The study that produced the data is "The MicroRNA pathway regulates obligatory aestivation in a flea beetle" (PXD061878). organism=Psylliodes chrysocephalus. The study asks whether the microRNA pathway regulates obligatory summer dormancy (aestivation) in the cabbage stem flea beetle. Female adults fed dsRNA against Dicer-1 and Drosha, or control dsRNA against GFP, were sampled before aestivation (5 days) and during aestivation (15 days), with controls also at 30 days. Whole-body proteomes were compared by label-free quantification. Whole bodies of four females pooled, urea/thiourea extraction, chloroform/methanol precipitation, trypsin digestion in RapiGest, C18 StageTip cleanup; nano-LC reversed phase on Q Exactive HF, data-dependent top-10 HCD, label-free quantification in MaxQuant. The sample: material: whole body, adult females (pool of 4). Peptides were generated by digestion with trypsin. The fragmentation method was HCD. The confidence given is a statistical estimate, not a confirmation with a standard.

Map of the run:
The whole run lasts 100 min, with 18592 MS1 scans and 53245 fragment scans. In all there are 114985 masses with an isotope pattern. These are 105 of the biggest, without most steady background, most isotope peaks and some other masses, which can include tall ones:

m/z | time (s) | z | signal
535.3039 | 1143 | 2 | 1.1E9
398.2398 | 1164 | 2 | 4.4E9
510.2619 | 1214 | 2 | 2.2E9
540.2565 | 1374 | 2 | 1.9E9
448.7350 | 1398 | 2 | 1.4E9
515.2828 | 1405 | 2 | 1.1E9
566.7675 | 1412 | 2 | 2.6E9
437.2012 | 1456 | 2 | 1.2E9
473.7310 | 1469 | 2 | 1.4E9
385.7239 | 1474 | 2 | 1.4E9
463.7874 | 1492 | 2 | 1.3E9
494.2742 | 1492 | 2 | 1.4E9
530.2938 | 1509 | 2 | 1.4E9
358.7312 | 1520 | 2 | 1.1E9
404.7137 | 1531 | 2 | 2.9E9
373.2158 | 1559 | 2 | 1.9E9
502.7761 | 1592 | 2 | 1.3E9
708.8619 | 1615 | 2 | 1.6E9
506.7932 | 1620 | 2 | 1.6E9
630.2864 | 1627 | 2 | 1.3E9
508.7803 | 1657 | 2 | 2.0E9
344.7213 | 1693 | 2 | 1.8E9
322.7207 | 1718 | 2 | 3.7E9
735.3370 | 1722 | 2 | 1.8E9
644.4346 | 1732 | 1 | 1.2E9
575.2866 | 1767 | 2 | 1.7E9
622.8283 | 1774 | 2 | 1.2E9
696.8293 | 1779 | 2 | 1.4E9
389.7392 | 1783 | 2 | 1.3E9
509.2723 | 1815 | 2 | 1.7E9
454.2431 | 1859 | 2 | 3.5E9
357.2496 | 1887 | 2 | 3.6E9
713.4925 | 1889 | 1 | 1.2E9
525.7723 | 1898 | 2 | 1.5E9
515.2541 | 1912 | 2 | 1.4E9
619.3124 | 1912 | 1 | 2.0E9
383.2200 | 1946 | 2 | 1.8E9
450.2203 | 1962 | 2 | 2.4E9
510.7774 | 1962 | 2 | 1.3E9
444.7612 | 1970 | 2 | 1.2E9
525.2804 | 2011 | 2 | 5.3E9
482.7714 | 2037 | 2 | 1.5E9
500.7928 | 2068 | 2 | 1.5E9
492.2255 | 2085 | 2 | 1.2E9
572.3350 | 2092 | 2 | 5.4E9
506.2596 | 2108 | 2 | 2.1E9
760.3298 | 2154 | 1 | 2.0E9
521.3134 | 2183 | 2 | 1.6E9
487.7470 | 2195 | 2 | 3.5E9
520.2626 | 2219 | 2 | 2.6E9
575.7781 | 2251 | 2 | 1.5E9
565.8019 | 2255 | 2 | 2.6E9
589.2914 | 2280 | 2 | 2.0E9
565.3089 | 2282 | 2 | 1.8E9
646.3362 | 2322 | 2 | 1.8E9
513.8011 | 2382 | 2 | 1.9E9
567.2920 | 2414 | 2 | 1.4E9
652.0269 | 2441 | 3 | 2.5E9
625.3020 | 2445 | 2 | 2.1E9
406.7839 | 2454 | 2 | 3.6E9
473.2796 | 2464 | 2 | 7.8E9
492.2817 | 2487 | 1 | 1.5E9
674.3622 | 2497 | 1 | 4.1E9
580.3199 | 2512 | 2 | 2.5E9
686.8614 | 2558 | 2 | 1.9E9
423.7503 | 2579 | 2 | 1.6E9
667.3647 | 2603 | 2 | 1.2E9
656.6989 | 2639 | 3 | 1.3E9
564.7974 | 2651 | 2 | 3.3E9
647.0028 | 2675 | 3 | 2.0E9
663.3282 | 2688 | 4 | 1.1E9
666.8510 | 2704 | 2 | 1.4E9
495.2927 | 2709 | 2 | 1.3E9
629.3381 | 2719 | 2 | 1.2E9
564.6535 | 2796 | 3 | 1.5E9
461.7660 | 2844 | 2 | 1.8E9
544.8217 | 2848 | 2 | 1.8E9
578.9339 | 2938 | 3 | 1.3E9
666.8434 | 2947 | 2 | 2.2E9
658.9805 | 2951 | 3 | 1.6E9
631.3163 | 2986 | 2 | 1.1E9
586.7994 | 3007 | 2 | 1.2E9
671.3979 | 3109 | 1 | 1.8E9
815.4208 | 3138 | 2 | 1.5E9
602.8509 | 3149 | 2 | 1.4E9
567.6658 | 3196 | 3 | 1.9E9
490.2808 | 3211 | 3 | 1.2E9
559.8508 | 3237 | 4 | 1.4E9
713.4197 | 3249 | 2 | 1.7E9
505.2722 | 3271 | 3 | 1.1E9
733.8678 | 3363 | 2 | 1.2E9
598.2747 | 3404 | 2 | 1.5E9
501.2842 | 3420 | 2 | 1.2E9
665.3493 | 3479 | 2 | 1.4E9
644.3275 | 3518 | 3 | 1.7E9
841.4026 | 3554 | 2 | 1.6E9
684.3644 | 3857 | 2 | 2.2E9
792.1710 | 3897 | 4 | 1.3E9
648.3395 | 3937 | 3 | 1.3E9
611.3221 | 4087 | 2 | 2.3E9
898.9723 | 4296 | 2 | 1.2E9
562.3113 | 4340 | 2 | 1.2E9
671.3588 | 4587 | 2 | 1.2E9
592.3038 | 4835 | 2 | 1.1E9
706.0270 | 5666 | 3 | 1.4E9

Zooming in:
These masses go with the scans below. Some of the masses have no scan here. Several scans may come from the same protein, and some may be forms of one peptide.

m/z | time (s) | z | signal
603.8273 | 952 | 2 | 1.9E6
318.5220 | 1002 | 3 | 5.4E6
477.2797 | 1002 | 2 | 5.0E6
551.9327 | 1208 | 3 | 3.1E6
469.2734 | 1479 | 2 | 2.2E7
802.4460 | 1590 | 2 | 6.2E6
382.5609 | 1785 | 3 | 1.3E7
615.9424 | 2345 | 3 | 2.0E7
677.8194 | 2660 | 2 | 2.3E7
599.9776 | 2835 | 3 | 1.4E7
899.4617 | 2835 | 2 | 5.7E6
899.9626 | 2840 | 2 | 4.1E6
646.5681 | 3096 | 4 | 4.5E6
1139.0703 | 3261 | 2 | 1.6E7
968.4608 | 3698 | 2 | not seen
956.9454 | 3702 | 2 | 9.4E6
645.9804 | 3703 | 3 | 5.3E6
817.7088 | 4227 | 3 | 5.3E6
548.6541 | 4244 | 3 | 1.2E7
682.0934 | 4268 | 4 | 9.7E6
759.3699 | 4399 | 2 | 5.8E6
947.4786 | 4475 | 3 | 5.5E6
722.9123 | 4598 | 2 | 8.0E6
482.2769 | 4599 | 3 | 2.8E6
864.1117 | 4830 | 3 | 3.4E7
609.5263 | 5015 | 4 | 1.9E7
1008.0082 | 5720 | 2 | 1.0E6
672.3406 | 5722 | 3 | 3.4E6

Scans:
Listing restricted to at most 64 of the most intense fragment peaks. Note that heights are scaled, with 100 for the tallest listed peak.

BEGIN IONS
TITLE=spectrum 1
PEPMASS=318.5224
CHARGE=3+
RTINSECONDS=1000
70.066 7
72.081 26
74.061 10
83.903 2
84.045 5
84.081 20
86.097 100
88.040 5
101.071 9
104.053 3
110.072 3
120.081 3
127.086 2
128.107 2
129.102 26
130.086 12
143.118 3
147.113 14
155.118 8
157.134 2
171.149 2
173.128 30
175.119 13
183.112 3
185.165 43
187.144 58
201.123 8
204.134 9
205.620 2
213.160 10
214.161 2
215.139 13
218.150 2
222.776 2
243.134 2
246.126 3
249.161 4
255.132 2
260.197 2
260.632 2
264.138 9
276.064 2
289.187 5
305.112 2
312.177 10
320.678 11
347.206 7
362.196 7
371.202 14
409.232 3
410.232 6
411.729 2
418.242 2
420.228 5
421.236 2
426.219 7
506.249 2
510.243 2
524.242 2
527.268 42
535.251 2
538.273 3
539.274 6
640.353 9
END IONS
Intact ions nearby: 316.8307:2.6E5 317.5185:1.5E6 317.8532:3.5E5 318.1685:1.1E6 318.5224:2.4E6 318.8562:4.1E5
Fragment ions:
175.119 → y1
312.177 → y2
426.219 → y3
527.268 → y4
264.138 → y4++
640.353 → y5
320.678 → y5++
371.202 → y6++
213.160 → b2
510.243 → y4-NH3
255.132 → y4-H2O++
362.196 → y6-H2O++
411.729 → y7-H2O++
185.165 → a2
173.128 → internal-VT-CO
183.112 → internal-VT-H2O
187.144 → internal-TL-CO
201.123 → internal-VT
215.139 → internal-TL
72.081 → immonium V
74.061 → immonium T
86.097 → immonium L/I
110.072 → immonium H
Likeliest peptide: LVTLTNHR
Certainty: 99%
Protein: Spectrin beta chain (PSYICH_LOCUS1264, A0A9P0CIG6)

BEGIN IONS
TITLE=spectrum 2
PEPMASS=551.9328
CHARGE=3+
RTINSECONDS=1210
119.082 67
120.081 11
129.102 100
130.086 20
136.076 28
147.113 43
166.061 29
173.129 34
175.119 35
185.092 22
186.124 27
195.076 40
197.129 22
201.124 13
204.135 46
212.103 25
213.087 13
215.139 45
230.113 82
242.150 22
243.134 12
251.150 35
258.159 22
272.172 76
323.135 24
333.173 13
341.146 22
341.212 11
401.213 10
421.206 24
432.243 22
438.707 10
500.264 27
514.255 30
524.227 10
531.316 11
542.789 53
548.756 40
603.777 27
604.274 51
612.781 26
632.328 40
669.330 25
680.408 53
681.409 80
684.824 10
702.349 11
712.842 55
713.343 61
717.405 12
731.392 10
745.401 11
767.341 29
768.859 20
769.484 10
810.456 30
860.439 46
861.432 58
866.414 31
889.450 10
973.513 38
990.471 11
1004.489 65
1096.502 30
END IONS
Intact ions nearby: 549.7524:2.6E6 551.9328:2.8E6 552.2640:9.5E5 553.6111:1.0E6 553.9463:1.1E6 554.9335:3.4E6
Fragment ions:
175.119 → y1
272.172 → y2
401.213 → y3
767.341 → y6
866.414 → y7
1096.502 → y9
548.756 → y9++
612.781 → y10++
669.330 → y11++
712.842 → y12++
230.113 → b2
603.777 → y10-H2O++
604.274 → y10-NH3++
212.103 → b2-H2O
213.087 → b2-NH3
713.343 → y12++ isotope
Likeliest peptide: TQSLQTEVDNHEPR
Certainty: 99%
Protein: Spectrin beta chain (PSYICH_LOCUS1264, A0A9P0CIG6)

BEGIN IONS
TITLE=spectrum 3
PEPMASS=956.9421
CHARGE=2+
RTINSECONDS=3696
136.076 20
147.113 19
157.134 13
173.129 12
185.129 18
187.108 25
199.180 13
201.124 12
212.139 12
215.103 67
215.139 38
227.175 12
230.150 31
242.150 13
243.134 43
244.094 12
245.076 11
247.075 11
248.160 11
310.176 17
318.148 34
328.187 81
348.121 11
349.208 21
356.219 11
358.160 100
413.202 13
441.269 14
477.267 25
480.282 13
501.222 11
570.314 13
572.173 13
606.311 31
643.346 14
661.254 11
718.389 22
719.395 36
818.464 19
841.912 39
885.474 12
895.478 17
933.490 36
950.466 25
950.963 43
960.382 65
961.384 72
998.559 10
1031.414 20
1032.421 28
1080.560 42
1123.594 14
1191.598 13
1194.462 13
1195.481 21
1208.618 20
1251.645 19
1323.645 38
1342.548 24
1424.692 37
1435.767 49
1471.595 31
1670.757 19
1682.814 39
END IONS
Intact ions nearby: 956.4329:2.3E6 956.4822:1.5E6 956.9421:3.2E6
Fragment ions:
147.113 → y1
248.160 → y2
349.208 → y3
477.267 → y4
606.311 → y5
719.395 → y6
818.464 → y7
933.490 → y8
1080.560 → y9
1208.618 → y10
1323.645 → y11
1424.692 → y12
1670.757 → y14
243.134 → b2
358.160 → b3
230.150 → y2-H2O
1191.598 → y10-NH3
215.139 → a2
328.187 → internal-DVL
348.121 → internal-DMT
Likeliest peptide: IEDMTDQFDVLEQTTK
Certainty: 99%
Protein: Spectrin beta chain (PSYICH_LOCUS1264, A0A9P0CIG6)
Probable second peptide in the scan: TKPDDEDLLEIYGLYK [z=2] - y2 310.176, y4 480.282, y5 643.346, y7 885.474, y8 998.559, y14 1682.814

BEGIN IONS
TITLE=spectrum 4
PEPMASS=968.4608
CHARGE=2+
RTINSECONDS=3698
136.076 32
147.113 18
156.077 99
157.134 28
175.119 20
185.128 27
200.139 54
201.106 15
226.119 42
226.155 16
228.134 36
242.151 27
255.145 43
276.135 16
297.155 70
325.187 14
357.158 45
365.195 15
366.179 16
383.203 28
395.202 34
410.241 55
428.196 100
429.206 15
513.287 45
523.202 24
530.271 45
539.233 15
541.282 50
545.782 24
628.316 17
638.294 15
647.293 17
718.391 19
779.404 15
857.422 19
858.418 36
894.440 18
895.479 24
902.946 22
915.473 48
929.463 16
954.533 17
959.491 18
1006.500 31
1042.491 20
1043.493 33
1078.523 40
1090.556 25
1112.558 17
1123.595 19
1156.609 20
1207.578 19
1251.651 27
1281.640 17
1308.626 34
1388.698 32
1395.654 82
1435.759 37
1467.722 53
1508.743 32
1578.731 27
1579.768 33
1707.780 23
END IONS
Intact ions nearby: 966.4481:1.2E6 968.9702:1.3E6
Fragment ions:
156.077 → y1
255.145 → y2
383.203 → y3
530.271 → y4
915.473 → y8
1078.523 → y9
1207.578 → y10
1308.626 → y11
1395.654 → y12
1508.743 → y13
1579.768 → y14
902.946 → y16++
357.158 → b3
428.196 → b4
541.282 → b5
628.316 → b6
365.195 → y3-H2O
366.179 → y3-NH3
894.440 → y16-NH3++
201.106 → a2
513.287 → a5
157.134 → internal-AL-CO
185.128 → internal-AL
200.139 → internal-QV-CO
226.119 → internal-PQ
228.134 → internal-QV
276.135 → internal-FQ
297.155 → internal-PQA
410.241 → internal-PQAL
136.076 → immonium Y
Likeliest peptide: MPQALSTEYGNTLFQVH
Certainty: 90%
Protein: Spectrin beta chain (PSYICH_LOCUS1264, A0A9P0CIG6)

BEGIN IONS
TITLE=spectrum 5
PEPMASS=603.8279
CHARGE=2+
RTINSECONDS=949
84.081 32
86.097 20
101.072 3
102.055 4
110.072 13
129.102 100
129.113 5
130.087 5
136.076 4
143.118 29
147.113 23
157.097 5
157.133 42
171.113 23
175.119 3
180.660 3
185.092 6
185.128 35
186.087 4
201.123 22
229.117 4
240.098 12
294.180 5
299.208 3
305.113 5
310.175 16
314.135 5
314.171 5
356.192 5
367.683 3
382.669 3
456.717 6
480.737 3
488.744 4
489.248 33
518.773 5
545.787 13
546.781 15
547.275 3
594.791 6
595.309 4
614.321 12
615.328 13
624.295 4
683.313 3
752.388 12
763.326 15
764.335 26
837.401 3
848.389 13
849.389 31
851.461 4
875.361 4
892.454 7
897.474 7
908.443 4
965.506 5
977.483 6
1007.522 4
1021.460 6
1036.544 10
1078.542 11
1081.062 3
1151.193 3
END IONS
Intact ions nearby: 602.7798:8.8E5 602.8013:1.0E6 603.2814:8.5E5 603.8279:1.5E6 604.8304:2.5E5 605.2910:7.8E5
Fragment ions:
147.113 → y1
310.175 → y2
624.295 → y5
837.401 → y7
908.443 → y8
1007.522 → y9
1078.542 → y10
299.208 → b3
897.474 → b9
129.102 → y1-H2O
130.087 → y1-NH3
595.309 → precursor-NH3++
84.081 → immonium K-NH3
101.072 → immonium Q
136.076 → immonium Y
Likeliest peptide: KAVANVAQDYK
Certainty: 55%
Lower-ranked matches: AVANVAQDYKK [35%]
The fragments do not clearly separate these candidates.
Protein: Spectrin beta chain (PSYICH_LOCUS1264, A0A9P0CIG6), if the peptide is right

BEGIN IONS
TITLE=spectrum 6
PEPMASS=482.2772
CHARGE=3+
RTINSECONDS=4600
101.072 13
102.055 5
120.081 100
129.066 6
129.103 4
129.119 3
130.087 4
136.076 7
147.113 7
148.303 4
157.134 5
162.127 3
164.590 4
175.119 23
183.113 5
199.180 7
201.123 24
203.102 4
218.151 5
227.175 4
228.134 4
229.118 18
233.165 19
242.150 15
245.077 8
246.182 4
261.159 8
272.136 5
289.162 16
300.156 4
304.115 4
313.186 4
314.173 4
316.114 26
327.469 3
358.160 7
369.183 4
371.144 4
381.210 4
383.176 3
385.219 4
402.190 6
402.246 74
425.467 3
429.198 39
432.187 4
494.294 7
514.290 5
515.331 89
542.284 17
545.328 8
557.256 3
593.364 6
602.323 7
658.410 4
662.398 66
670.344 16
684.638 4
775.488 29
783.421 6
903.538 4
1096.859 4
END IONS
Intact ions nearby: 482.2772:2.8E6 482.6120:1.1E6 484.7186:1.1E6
Fragment ions:
175.119 → y1
289.162 → y2
402.246 → y3
515.331 → y4
662.398 → y5
775.488 → y6
903.538 → y7
229.118 → b2
358.160 → b3
429.198 → b4
542.284 → b5
670.344 → b6
783.421 → b7
272.136 → y2-NH3
385.219 → y3-NH3
201.123 → a2
514.290 → a5
199.180 → internal-LL-CO
227.175 → internal-LL
228.134 → internal-LN
233.165 → internal-LF-CO
242.150 → internal-LQ
245.077 → internal-DE
261.159 → internal-LF
313.186 → internal-ALQ
314.173 → internal-EAL
316.114 → internal-DEA
101.072 → immonium Q
102.055 → immonium E
120.081 → immonium F
Likeliest peptide: LDEALQLFLLNR
Certainty: 99%
Protein: Spectrin beta chain (PSYICH_LOCUS1264, A0A9P0CIG6)

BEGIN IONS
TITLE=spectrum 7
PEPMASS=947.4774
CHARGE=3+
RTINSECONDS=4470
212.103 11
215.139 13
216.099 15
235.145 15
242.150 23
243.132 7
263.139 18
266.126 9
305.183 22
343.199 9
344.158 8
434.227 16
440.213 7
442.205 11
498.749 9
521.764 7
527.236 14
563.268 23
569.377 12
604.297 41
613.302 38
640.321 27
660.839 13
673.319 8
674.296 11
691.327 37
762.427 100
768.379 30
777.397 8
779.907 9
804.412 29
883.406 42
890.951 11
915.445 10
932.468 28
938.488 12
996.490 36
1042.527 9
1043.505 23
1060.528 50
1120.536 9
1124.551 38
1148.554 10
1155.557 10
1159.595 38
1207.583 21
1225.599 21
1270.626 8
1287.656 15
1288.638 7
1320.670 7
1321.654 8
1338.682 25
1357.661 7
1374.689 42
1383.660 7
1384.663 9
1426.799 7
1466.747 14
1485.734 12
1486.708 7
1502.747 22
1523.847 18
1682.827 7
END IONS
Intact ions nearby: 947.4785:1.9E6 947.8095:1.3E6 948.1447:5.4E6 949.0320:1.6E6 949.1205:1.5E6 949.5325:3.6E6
Fragment ions:
305.183 → y3
434.227 → y4
563.268 → y5
691.327 → y6
804.412 → y7
932.468 → y8
1060.528 → y9
1159.595 → y10
1287.656 → y11
1374.689 → y12
1502.747 → y13
266.126 → b2
527.236 → b4
640.321 → b5
768.379 → b6
883.406 → b7
442.205 → b7++
996.490 → b8
498.749 → b8++
1124.551 → b9
1225.599 → b10
613.302 → b10++
1338.682 → b11
1466.747 → b12
777.397 → b13++
890.951 → b15++
673.319 → y6-H2O
674.296 → y6-NH3
915.445 → y8-NH3
1042.527 → y9-H2O
1043.505 → y9-NH3
521.764 → y9-H2O++
1270.626 → y11-NH3
1357.661 → y12-NH3
1485.734 → y13-NH3
1207.583 → b10-H2O
604.297 → b10-H2O++
1320.670 → b11-H2O
1321.654 → b11-NH3
660.839 → b11-H2O++
215.139 → internal-TL
216.099 → internal-QS
242.150 → internal-LQ
343.199 → internal-LQT
344.158 → internal-QSQ
Likeliest peptide: HQNFLQDLQTLQSQVQQIQEESAK
Certainty: 99%
Protein: Spectrin beta chain (PSYICH_LOCUS1264, A0A9P0CIG6)

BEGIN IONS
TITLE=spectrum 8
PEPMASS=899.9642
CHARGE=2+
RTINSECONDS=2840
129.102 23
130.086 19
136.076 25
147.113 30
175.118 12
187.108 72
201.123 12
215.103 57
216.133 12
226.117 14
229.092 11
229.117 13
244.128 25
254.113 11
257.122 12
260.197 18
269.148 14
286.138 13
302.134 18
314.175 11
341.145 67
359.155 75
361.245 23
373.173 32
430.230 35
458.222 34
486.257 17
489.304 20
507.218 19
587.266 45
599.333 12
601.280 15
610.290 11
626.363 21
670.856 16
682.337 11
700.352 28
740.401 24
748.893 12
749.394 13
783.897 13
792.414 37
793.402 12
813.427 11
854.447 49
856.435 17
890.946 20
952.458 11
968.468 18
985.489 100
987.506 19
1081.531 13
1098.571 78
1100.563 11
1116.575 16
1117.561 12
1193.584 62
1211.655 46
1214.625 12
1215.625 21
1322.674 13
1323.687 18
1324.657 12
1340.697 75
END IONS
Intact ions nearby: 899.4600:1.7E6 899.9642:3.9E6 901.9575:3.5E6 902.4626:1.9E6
Fragment ions:
147.113 → y1
260.197 → y2
361.245 → y3
489.304 → y4
626.363 → y5
740.401 → y6
854.447 → y7
985.489 → y8
1098.571 → y9
1211.655 → y10
1340.697 → y11
670.856 → y11++
748.893 → y13++
792.414 → y14++
215.103 → b2
302.134 → b3
359.155 → b4
458.222 → b5
587.266 → b6
700.352 → b7
813.427 → b8
129.102 → y1-H2O
130.086 → y1-NH3
968.468 → y8-NH3
1322.674 → y11-H2O
783.897 → y14-NH3++
341.145 → b4-H2O
682.337 → b7-H2O
187.108 → a2
430.230 → a5
890.946 → precursor-NH3++
201.123 → internal-VE-CO
226.117 → internal-VSG-H2O
229.092 → internal-NN
229.117 → internal-VE
244.128 → internal-VSG
286.138 → internal-GVE
373.173 → internal-SGVE
749.394 → y13++ isotope
1323.687 → y11-H2O isotope
Likeliest peptide: DVSGVELLMNNHQTLK with an M+1 precursor
Certainty: 99%
Protein: Spectrin beta chain (PSYICH_LOCUS1264, A0A9P0CIG6)

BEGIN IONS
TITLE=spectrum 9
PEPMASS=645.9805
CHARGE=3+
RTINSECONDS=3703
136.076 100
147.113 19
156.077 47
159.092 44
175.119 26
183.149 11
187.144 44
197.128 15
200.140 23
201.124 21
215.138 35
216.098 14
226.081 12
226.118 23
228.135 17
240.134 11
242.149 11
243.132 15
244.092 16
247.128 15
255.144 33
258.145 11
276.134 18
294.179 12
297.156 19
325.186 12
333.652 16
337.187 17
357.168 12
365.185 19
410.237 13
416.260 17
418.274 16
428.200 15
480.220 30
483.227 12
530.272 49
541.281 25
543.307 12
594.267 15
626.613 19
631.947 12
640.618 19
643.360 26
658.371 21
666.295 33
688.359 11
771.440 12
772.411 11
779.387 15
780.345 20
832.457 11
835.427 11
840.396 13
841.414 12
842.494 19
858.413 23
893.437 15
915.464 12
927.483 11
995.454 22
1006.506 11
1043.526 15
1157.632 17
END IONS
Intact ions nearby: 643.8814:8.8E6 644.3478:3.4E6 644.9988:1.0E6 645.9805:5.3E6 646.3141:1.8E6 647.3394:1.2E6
Same neutral mass as scan 4, at another charge and at about the same time. The peaks in common include that scan's b4, b5, y1, y2, y4 and y8.
Fragment ions:
156.077 → y1
255.144 → y2
530.272 → y4
643.360 → y5
915.464 → y8
428.200 → b4
541.281 → b5
858.413 → b8
841.414 → y7-NH3
840.396 → b8-H2O
297.156 → internal-PQA
136.076 → immonium Y
Likeliest peptide: MPQALSTEYGNTLFQVH
Certainty: 99%
Protein: Spectrin beta chain (PSYICH_LOCUS1264, A0A9P0CIG6)

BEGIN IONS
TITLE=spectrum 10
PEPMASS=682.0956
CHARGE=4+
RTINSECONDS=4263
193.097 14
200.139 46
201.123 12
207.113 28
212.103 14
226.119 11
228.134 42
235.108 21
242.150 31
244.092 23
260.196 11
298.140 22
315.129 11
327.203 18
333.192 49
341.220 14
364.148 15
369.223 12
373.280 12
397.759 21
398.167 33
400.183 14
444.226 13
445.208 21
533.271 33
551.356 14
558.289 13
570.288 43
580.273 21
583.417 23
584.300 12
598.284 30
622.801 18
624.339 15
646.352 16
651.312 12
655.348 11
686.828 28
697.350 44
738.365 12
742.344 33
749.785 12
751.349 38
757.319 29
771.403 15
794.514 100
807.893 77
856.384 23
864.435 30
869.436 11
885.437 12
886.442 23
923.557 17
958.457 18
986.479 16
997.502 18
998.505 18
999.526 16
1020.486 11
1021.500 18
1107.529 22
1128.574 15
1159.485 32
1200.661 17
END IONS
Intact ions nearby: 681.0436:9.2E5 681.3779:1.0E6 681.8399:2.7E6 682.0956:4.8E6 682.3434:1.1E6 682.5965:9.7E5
Fragment ions:
333.192 → y2
533.271 → y4
646.352 → y5
1107.529 → y10
622.801 → y11++
651.312 → y12++
686.828 → y13++
751.349 → y14++
807.893 → y15++
864.435 → y16++
1021.500 → y19++
242.150 → b3
341.220 → b4
570.288 → b6
869.436 → b9
997.502 → b10
444.226 → y3-H2O
445.208 → y3-NH3
742.344 → y14-H2O++
315.129 → internal-ADQ
400.183 → internal-AVND
998.505 → b10 isotope
Likeliest peptide: VAAVNDIADQLIEAGHSDSATIAEWK with an M+1 precursor
Certainty: 99%
Protein: Spectrin beta chain (PSYICH_LOCUS1264, A0A9P0CIG6)

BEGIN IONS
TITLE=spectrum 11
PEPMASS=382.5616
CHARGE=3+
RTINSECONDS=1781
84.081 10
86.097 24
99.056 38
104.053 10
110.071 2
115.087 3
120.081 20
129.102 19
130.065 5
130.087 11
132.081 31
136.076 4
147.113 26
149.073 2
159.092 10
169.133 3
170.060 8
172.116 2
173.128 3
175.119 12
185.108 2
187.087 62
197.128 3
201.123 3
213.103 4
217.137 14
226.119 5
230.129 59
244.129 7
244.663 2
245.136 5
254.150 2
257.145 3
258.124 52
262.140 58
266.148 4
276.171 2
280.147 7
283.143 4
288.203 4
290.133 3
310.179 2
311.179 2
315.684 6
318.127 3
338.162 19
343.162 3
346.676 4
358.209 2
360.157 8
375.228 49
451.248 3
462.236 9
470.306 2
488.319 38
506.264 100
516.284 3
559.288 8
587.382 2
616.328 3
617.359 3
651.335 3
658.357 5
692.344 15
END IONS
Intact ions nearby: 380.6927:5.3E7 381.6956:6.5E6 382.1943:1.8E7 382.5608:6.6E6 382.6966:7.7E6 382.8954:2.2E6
Fragment ions:
175.119 → y1
288.203 → y2
488.319 → y4
244.663 → y4++
587.382 → y5
276.171 → b2
462.236 → b4
559.288 → b5
280.147 → b5++
658.357 → b6
358.209 → y3-NH3
470.306 → y4-H2O
84.081 → immonium K-NH3
86.097 → immonium L/I
120.081 → immonium F
Likeliest peptide: FKGEPVLSLR
Certainty: 99%
Protein: Spectrin beta chain (PSYICH_LOCUS1264, A0A9P0CIG6)

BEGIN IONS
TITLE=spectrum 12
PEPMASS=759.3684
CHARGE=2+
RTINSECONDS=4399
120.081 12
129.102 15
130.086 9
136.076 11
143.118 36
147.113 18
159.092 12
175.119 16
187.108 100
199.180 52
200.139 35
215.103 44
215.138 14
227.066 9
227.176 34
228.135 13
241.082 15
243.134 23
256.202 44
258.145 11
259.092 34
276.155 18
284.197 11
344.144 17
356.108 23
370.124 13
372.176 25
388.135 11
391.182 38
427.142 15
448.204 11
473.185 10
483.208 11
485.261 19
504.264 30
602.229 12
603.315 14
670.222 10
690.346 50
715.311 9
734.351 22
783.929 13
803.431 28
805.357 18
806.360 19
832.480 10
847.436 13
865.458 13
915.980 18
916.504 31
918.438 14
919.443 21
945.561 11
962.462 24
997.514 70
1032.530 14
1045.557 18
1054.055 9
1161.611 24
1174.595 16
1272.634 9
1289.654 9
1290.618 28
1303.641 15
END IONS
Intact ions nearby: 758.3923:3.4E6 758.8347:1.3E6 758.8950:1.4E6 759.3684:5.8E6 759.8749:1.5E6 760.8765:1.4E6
Fragment ions:
147.113 → y1
276.155 → y2
391.182 → y3
504.264 → y4
690.346 → y5
803.431 → y6
916.504 → y7
1045.557 → y8
1174.595 → y9
1303.641 → y10
215.103 → b2
344.144 → b3
473.185 → b4
602.229 → b5
715.311 → b6
129.102 → y1-H2O
130.086 → y1-NH3
258.145 → y2-H2O
187.108 → a2
370.124 → internal-EEE-H2O
372.176 → internal-EEL
388.135 → internal-EEE
485.261 → internal-EELL
159.092 → immonium W
Likeliest peptide: DVEEELLWIDEK
Certainty: 90%
Protein: Spectrin beta chain (PSYICH_LOCUS1264, A0A9P0CIG6)

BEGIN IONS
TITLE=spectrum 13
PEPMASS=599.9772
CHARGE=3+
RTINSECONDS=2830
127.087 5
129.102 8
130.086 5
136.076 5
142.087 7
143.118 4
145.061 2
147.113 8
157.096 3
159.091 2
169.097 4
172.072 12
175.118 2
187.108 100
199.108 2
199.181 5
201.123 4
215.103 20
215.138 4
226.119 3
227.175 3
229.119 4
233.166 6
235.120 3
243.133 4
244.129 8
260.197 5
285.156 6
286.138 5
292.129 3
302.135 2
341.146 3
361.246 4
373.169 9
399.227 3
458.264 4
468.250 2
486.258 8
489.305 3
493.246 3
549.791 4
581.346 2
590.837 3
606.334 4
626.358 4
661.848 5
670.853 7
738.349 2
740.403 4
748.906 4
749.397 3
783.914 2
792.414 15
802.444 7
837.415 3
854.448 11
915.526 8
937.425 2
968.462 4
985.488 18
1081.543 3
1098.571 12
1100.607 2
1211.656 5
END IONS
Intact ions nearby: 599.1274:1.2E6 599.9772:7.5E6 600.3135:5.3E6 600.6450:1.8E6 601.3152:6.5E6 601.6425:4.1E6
Fragment ions:
147.113 → y1
260.197 → y2
361.246 → y3
489.305 → y4
626.358 → y5
740.403 → y6
854.448 → y7
985.488 → y8
493.246 → y8++
1098.571 → y9
549.791 → y9++
1211.656 → y10
606.334 → y10++
670.853 → y11++
792.414 → y14++
215.103 → b2
302.135 → b3
129.102 → y1-H2O
130.086 → y1-NH3
837.415 → y7-NH3
968.462 → y8-NH3
1081.543 → y9-NH3
661.848 → y11-H2O++
341.146 → b4-H2O
187.108 → a2
145.061 → internal-SG
157.096 → internal-GV
199.181 → internal-LL-CO
201.123 → internal-VE-CO
215.138 → internal-TL
226.119 → internal-VSG-H2O
227.175 → internal-LL
229.119 → internal-VE
243.133 → internal-EL
244.129 → internal-VSG
286.138 → internal-GVE
373.169 → internal-SGVE
Likeliest peptide: DVSGVELLMNNHQTLK
Certainty: 99%
Protein: Spectrin beta chain (PSYICH_LOCUS1264, A0A9P0CIG6)

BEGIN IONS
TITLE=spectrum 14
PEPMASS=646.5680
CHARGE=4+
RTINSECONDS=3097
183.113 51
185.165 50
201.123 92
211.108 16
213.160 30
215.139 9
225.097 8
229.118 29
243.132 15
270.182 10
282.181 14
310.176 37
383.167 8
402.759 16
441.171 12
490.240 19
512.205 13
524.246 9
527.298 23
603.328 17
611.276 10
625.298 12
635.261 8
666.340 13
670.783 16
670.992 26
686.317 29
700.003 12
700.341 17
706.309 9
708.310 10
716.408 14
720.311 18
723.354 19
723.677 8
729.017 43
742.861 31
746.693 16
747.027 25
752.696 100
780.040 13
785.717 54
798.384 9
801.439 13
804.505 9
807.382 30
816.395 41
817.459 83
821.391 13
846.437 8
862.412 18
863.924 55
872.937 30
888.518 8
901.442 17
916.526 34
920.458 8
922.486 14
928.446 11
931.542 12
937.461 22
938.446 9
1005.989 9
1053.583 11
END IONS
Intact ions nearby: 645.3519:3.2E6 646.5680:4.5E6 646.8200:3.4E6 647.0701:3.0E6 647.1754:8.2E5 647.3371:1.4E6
Fragment ions:
490.240 → y3
603.328 → y4
716.408 → y5
817.459 → y6
916.526 → y7
1053.583 → y8
527.298 → y8++
666.340 → y10++
816.395 → y13++
872.937 → y14++
937.461 → y15++
1005.989 → y16++
670.992 → y16+++
700.003 → y17+++
729.017 → y18+++
752.696 → y19+++
785.717 → y20+++
229.118 → b2
807.382 → y13-H2O++
863.924 → y14-H2O++
928.446 → y15-H2O++
211.108 → b2-H2O
310.176 → b3-H2O
201.123 → a2
215.139 → internal-TL
225.097 → internal-SH
243.132 → internal-EL
270.182 → internal-VVA
383.167 → internal-ASSH
441.171 → internal-SSHE
700.341 → y17+++ isotope
Likeliest peptide: EVVASSHELGQDYDHVTLLWER
Certainty: 99%
Protein: Spectrin beta chain (PSYICH_LOCUS1264, A0A9P0CIG6)

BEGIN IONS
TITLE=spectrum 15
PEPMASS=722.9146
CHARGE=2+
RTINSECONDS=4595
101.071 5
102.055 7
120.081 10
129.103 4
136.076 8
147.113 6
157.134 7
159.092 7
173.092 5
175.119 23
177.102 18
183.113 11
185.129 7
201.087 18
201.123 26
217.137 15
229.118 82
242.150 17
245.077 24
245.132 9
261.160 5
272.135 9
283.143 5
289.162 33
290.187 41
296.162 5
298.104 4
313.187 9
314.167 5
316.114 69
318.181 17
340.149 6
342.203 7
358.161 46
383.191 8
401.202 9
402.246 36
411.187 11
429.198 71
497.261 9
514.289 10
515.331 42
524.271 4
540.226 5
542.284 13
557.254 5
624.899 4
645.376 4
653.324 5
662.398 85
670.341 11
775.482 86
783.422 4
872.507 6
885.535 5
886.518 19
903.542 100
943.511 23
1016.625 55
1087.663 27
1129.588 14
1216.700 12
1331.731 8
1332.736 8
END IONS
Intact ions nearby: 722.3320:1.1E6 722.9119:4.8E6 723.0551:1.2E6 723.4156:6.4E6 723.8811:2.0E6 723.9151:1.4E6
The same neutral mass as scan 6, at another charge and at about the same time. The peaks in common include that scan's b7, y1, y2, y3, y4, y5, y6 and y7.
Fragment ions:
175.119 → y1
289.162 → y2
402.246 → y3
515.331 → y4
662.398 → y5
775.482 → y6
903.542 → y7
1016.625 → y8
1087.663 → y9
1216.700 → y10
1331.731 → y11
229.118 → b2
358.161 → b3
429.198 → b4
542.284 → b5
670.341 → b6
783.422 → b7
272.135 → y2-NH3
645.376 → y5-NH3
886.518 → y7-NH3
340.149 → b3-H2O
411.187 → b4-H2O
524.271 → b5-H2O
201.123 → a2
401.202 → a4
514.289 → a5
157.134 → internal-AL-CO
173.092 → internal-EA-CO
185.129 → internal-AL
201.087 → internal-EA
242.150 → internal-LQ
245.077 → internal-DE
261.160 → internal-LF
298.104 → internal-DEA-H2O
313.187 → internal-ALQ
316.114 → internal-DEA
101.071 → immonium Q
102.055 → immonium E
120.081 → immonium F
1332.736 → y11 isotope
Likeliest peptide: LDEALQLFLLNR
Certainty: 99%
Protein: Spectrin beta chain (PSYICH_LOCUS1264, A0A9P0CIG6)

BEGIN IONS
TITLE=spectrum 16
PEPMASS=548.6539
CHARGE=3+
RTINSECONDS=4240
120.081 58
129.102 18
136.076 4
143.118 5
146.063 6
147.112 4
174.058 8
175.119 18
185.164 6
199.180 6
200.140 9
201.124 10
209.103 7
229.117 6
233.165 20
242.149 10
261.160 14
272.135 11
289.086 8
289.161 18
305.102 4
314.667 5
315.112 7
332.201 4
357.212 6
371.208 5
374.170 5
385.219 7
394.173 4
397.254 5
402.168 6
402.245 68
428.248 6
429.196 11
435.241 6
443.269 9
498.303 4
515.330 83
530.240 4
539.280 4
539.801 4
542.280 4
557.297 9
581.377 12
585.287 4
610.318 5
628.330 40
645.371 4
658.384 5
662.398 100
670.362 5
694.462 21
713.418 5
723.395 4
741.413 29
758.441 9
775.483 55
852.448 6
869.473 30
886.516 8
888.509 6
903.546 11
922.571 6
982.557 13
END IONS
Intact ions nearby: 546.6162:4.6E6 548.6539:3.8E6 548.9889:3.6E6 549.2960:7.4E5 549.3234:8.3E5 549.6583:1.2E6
Against scan 15, the neutral mass is about 199.13 Da heavier. Shared peaks include that scan's y1, y2, y3, y4, y5, y6 and y7. Moved by the same mass: scan 15's b2 to 428.248 (b4 here), b3 to 557.297 (b5 here), b4 to 628.330 (b6 here), b5 to 741.413 (b7 here), b6 to 869.473 (b8 here).
Fragment ions:
175.119 → y1
289.161 → y2
402.245 → y3
515.330 → y4
662.398 → y5
775.483 → y6
903.546 → y7
200.140 → b2
428.248 → b4
557.297 → b5
628.330 → b6
314.667 → b6++
741.413 → b7
371.208 → b7++
869.473 → b8
435.241 → b8++
982.557 → b9
272.135 → y2-NH3
385.219 → y3-NH3
498.303 → y4-NH3
645.371 → y5-NH3
886.516 → y7-NH3
539.280 → b5-H2O
610.318 → b6-H2O
852.448 → b8-NH3
713.418 → a7
201.124 → internal-LD-CO
229.117 → internal-LD
233.165 → internal-LF-CO
242.149 → internal-LQ
261.160 → internal-LF
357.212 → internal-KLD
429.196 → internal-LDEA
120.081 → immonium F
Likeliest peptide: AKLDEALQLFLLNR
Certainty: 98%
Protein: Spectrin beta chain (PSYICH_LOCUS1264, A0A9P0CIG6)

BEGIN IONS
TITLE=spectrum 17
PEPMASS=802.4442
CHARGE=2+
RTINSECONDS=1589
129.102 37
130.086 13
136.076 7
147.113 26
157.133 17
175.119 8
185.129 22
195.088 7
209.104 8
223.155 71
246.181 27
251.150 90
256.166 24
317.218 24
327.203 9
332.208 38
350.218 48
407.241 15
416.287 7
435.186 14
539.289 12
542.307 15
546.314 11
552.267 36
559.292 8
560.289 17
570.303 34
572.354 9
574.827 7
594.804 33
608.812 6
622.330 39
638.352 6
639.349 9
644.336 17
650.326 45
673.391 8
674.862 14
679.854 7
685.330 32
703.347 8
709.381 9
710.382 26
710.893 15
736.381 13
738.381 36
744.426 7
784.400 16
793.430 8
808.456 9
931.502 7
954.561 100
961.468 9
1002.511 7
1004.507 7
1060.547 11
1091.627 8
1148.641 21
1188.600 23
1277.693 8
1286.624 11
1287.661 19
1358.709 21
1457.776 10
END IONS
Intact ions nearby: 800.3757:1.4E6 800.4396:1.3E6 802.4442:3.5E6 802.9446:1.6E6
Fragment ions:
147.113 → y1
246.181 → y2
317.218 → y3
416.287 → y4
673.391 → y6
744.426 → y7
954.561 → y9
1091.627 → y10
546.314 → y10++
1148.641 → y11
574.827 → y11++
1277.693 → y12
639.349 → y12++
674.862 → y13++
710.382 → y14++
185.129 → b2
256.166 → b3
327.203 → b4
650.326 → b7
931.502 → b10
1060.547 → b11
1188.600 → b12
594.804 → b12++
1287.661 → b13
644.336 → b13++
1358.709 → b14
679.854 → b14++
1457.776 → b15
129.102 → y1-H2O
130.086 → y1-NH3
157.133 → a2
622.330 → a7
793.430 → precursor-H2O++
195.088 → internal-GH
638.352 → internal-PLAEQV
Likeliest peptide: ALAAEGHPLAEQVAVK
Certainty: 99%
Protein: Spectrin beta chain (PSYICH_LOCUS1264, A0A9P0CIG6)

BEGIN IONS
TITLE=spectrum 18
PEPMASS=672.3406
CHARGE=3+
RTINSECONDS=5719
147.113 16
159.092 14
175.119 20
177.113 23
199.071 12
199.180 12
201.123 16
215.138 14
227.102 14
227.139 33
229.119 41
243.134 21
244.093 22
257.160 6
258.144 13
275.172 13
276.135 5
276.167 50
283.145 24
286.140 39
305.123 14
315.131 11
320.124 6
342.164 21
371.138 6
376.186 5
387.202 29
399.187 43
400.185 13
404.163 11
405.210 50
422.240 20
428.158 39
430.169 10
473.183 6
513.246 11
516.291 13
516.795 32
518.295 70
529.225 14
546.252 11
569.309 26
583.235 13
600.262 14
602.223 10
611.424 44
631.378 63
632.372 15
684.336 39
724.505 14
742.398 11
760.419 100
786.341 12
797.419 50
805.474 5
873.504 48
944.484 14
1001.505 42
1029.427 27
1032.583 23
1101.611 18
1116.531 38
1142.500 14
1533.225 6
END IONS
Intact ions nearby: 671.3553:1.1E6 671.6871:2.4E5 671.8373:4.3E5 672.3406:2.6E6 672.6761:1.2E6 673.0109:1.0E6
Fragment ions:
175.119 → y1
276.167 → y2
405.210 → y3
518.295 → y4
631.378 → y5
760.419 → y6
873.504 → y7
1101.611 → y9
286.140 → b3
400.185 → b4
529.225 → b5
600.262 → b6
786.341 → b7
1029.427 → b9
1142.500 → b10
387.202 → y3-H2O
583.235 → b6-NH3
258.144 → a3
201.123 → internal-DL-CO
215.138 → internal-LE-CO
229.119 → internal-DL
243.134 → internal-LE
244.093 → internal-NE
315.131 → internal-NEA
430.169 → internal-WQD
159.092 → immonium W
Likeliest peptide: DGLNEAWQDLLELIETR
Certainty: 99%
Protein: Spectrin beta chain (PSYICH_LOCUS1264, A0A9P0CIG6)

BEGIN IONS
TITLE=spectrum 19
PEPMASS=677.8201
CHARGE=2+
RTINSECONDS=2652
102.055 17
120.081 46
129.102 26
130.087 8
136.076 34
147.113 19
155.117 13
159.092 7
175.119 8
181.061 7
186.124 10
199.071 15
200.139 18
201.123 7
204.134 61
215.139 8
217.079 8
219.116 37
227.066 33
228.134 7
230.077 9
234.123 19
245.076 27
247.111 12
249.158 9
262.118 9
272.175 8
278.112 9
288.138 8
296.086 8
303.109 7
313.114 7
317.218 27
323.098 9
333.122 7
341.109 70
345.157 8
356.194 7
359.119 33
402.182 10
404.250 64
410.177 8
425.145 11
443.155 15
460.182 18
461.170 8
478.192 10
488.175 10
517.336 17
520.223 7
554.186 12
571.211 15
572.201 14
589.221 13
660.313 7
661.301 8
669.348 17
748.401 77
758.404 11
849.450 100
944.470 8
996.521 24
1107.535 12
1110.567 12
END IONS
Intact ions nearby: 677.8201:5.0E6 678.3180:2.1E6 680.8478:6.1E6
Fragment ions:
147.113 → y1
204.134 → y2
317.218 → y3
404.250 → y4
517.336 → y5
748.401 → y7
849.450 → y8
996.521 → y9
1110.567 → y10
245.076 → b2
359.119 → b3
129.102 → y1-H2O
130.087 → y1-NH3
186.124 → y2-H2O
227.066 → b2-H2O
341.109 → b3-H2O
488.175 → b4-H2O
589.221 → b5-H2O
102.055 → a1
217.079 → a2
201.123 → internal-IS
230.077 → internal-DN
234.123 → internal-NF-CO
262.118 → internal-NF
333.122 → internal-TAC[Carbamidomethyl]
345.157 → internal-AC[Carbamidomethyl]I
478.192 → internal-DNFT
120.081 → immonium F
Likeliest peptide: EDNFTAC[Carbamidomethyl]ISLGK
Certainty: 99%
Protein: Spectrin beta chain (PSYICH_LOCUS1264, A0A9P0CIG6)

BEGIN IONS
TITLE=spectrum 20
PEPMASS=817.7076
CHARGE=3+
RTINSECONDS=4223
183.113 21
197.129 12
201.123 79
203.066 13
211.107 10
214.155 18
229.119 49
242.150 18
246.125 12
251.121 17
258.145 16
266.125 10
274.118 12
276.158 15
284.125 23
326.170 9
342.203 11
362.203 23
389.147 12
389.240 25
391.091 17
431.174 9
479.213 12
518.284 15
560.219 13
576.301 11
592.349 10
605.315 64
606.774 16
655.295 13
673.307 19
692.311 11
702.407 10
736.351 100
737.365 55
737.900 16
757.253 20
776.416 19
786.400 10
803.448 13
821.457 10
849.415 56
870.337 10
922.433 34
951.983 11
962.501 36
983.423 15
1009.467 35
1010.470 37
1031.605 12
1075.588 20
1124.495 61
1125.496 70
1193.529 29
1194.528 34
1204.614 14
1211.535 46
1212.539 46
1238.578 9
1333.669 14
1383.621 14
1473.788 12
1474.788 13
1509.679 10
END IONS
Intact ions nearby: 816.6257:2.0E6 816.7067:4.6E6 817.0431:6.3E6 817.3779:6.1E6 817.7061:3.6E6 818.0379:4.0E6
Fragment ions:
276.158 → y2
389.240 → y3
518.284 → y4
605.315 → y5
736.351 → y6
922.433 → y7
1009.467 → y8
1124.495 → y9
229.119 → b2
342.203 → b3
592.349 → b5
821.457 → b7
1211.535 → b10
258.145 → y2-H2O
211.107 → b2-H2O
803.448 → b7-H2O
1193.529 → b10-H2O
201.123 → a2
203.066 → internal-DS
246.125 → internal-SW-CO
266.125 → internal-HQ
274.118 → internal-SW
389.147 → internal-DSW
391.091 → internal-C[Carbamidomethyl]DD
1010.470 → y8 isotope
1125.496 → y9 isotope
1194.528 → b10-H2O isotope
1212.539 → b10 isotope
Likeliest peptide: EVLIHQTC[Carbamidomethyl]DDIDSWMSELEK with an M+3 precursor
Certainty: 99%
Protein: Spectrin beta chain (PSYICH_LOCUS1264, A0A9P0CIG6)

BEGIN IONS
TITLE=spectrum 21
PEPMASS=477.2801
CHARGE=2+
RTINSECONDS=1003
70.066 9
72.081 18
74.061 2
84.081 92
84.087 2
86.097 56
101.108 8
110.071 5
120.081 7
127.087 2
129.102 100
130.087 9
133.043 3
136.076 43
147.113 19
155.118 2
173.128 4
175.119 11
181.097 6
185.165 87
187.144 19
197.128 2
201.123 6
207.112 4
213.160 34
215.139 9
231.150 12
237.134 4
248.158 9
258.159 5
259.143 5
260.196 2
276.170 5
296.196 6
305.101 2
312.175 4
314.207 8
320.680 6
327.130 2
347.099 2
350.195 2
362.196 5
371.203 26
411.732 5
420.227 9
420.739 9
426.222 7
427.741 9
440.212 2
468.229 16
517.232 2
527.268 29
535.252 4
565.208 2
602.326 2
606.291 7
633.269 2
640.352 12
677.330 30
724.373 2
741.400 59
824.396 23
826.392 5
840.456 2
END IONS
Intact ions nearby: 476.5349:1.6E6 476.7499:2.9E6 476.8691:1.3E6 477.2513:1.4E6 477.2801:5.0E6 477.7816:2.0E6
Same neutral mass as scan 1, in a different charge state and at about the same time. Shared peaks include that scan's b2, y1, y2, y3, y4, y5, y5++ and y6++.
Fragment ions:
175.119 → y1
312.175 → y2
426.222 → y3
527.268 → y4
640.352 → y5
320.680 → y5++
741.400 → y6
371.203 → y6++
420.739 → y7++
213.160 → b2
314.207 → b3
724.373 → y6-NH3
362.196 → y6-H2O++
411.732 → y7-H2O++
296.196 → b3-H2O
185.165 → a2
173.128 → internal-VT-CO
187.144 → internal-TL-CO
197.128 → internal-TL-H2O
201.123 → internal-VT
215.139 → internal-TL
72.081 → immonium V
74.061 → immonium T
86.097 → immonium L/I
110.071 → immonium H
Likeliest peptide: LVTLTNHR
Certainty: 99%
Protein: Spectrin beta chain (PSYICH_LOCUS1264, A0A9P0CIG6)

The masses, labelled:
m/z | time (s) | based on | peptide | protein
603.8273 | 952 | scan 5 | KAVANVAQDYK (uncertain) | Spectrin beta chain (A0A9P0CIG6), if the peptide is right
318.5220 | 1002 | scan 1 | LVTLTNHR | Spectrin beta chain (A0A9P0CIG6)
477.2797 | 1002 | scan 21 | LVTLTNHR | Spectrin beta chain (A0A9P0CIG6)
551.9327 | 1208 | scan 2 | TQSLQTEVDNHEPR | Spectrin beta chain (A0A9P0CIG6)
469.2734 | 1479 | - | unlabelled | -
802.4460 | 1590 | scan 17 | ALAAEGHPLAEQVAVK | Spectrin beta chain (A0A9P0CIG6)
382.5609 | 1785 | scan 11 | FKGEPVLSLR | Spectrin beta chain (A0A9P0CIG6)
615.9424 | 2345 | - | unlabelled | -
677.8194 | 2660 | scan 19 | EDNFTAC[Carbamidomethyl]ISLGK | Spectrin beta chain (A0A9P0CIG6)
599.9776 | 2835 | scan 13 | DVSGVELLMNNHQTLK | Spectrin beta chain (A0A9P0CIG6)
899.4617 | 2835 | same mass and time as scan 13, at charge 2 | DVSGVELLMNNHQTLK | Spectrin beta chain (A0A9P0CIG6)
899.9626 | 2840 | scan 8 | DVSGVELLMNNHQTLK with an M+1 precursor | Spectrin beta chain (A0A9P0CIG6)
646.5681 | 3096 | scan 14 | EVVASSHELGQDYDHVTLLWER | Spectrin beta chain (A0A9P0CIG6)
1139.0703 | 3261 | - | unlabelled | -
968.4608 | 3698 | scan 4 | MPQALSTEYGNTLFQVH | Spectrin beta chain (A0A9P0CIG6)
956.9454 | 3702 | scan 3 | IEDMTDQFDVLEQTTK | Spectrin beta chain (A0A9P0CIG6)
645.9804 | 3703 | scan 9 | MPQALSTEYGNTLFQVH | Spectrin beta chain (A0A9P0CIG6)
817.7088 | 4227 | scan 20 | EVLIHQTC[Carbamidomethyl]DDIDSWMSELEK with an M+3 precursor | Spectrin beta chain (A0A9P0CIG6)
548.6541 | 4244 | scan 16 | AKLDEALQLFLLNR | Spectrin beta chain (A0A9P0CIG6)
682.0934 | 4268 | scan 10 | VAAVNDIADQLIEAGHSDSATIAEWK with an M+1 precursor | Spectrin beta chain (A0A9P0CIG6)
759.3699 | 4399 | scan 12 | DVEEELLWIDEK | Spectrin beta chain (A0A9P0CIG6)
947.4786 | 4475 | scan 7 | HQNFLQDLQTLQSQVQQIQEESAK | Spectrin beta chain (A0A9P0CIG6)
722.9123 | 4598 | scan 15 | LDEALQLFLLNR | Spectrin beta chain (A0A9P0CIG6)
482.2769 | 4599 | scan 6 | LDEALQLFLLNR | Spectrin beta chain (A0A9P0CIG6)
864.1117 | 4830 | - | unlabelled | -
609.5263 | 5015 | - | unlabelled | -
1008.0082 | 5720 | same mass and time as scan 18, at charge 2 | DGLNEAWQDLLELIETR | Spectrin beta chain (A0A9P0CIG6)
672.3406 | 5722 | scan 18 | DGLNEAWQDLLELIETR | Spectrin beta chain (A0A9P0CIG6)

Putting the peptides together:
- Scans 1, 2, 3, 4, 6, 7, 8, 9, 10, 11, 12, 13, 14, 15, 16, 17, 18, 19, 20 and 21: 16 peptides of Spectrin beta chain (PSYICH_LOCUS1264, A0A9P0CIG6). These scans cover residues 1354-1369, 1381-1400, 1494-1522, 1528-1541, 1657-1672, 1692-1705, 1718-1739, 1755-1797, 1846-1869, 1942-1957, 1964-1975, 1992-1999 and 2281-2290 of its 2371 residues. Scan 5 may belong here too.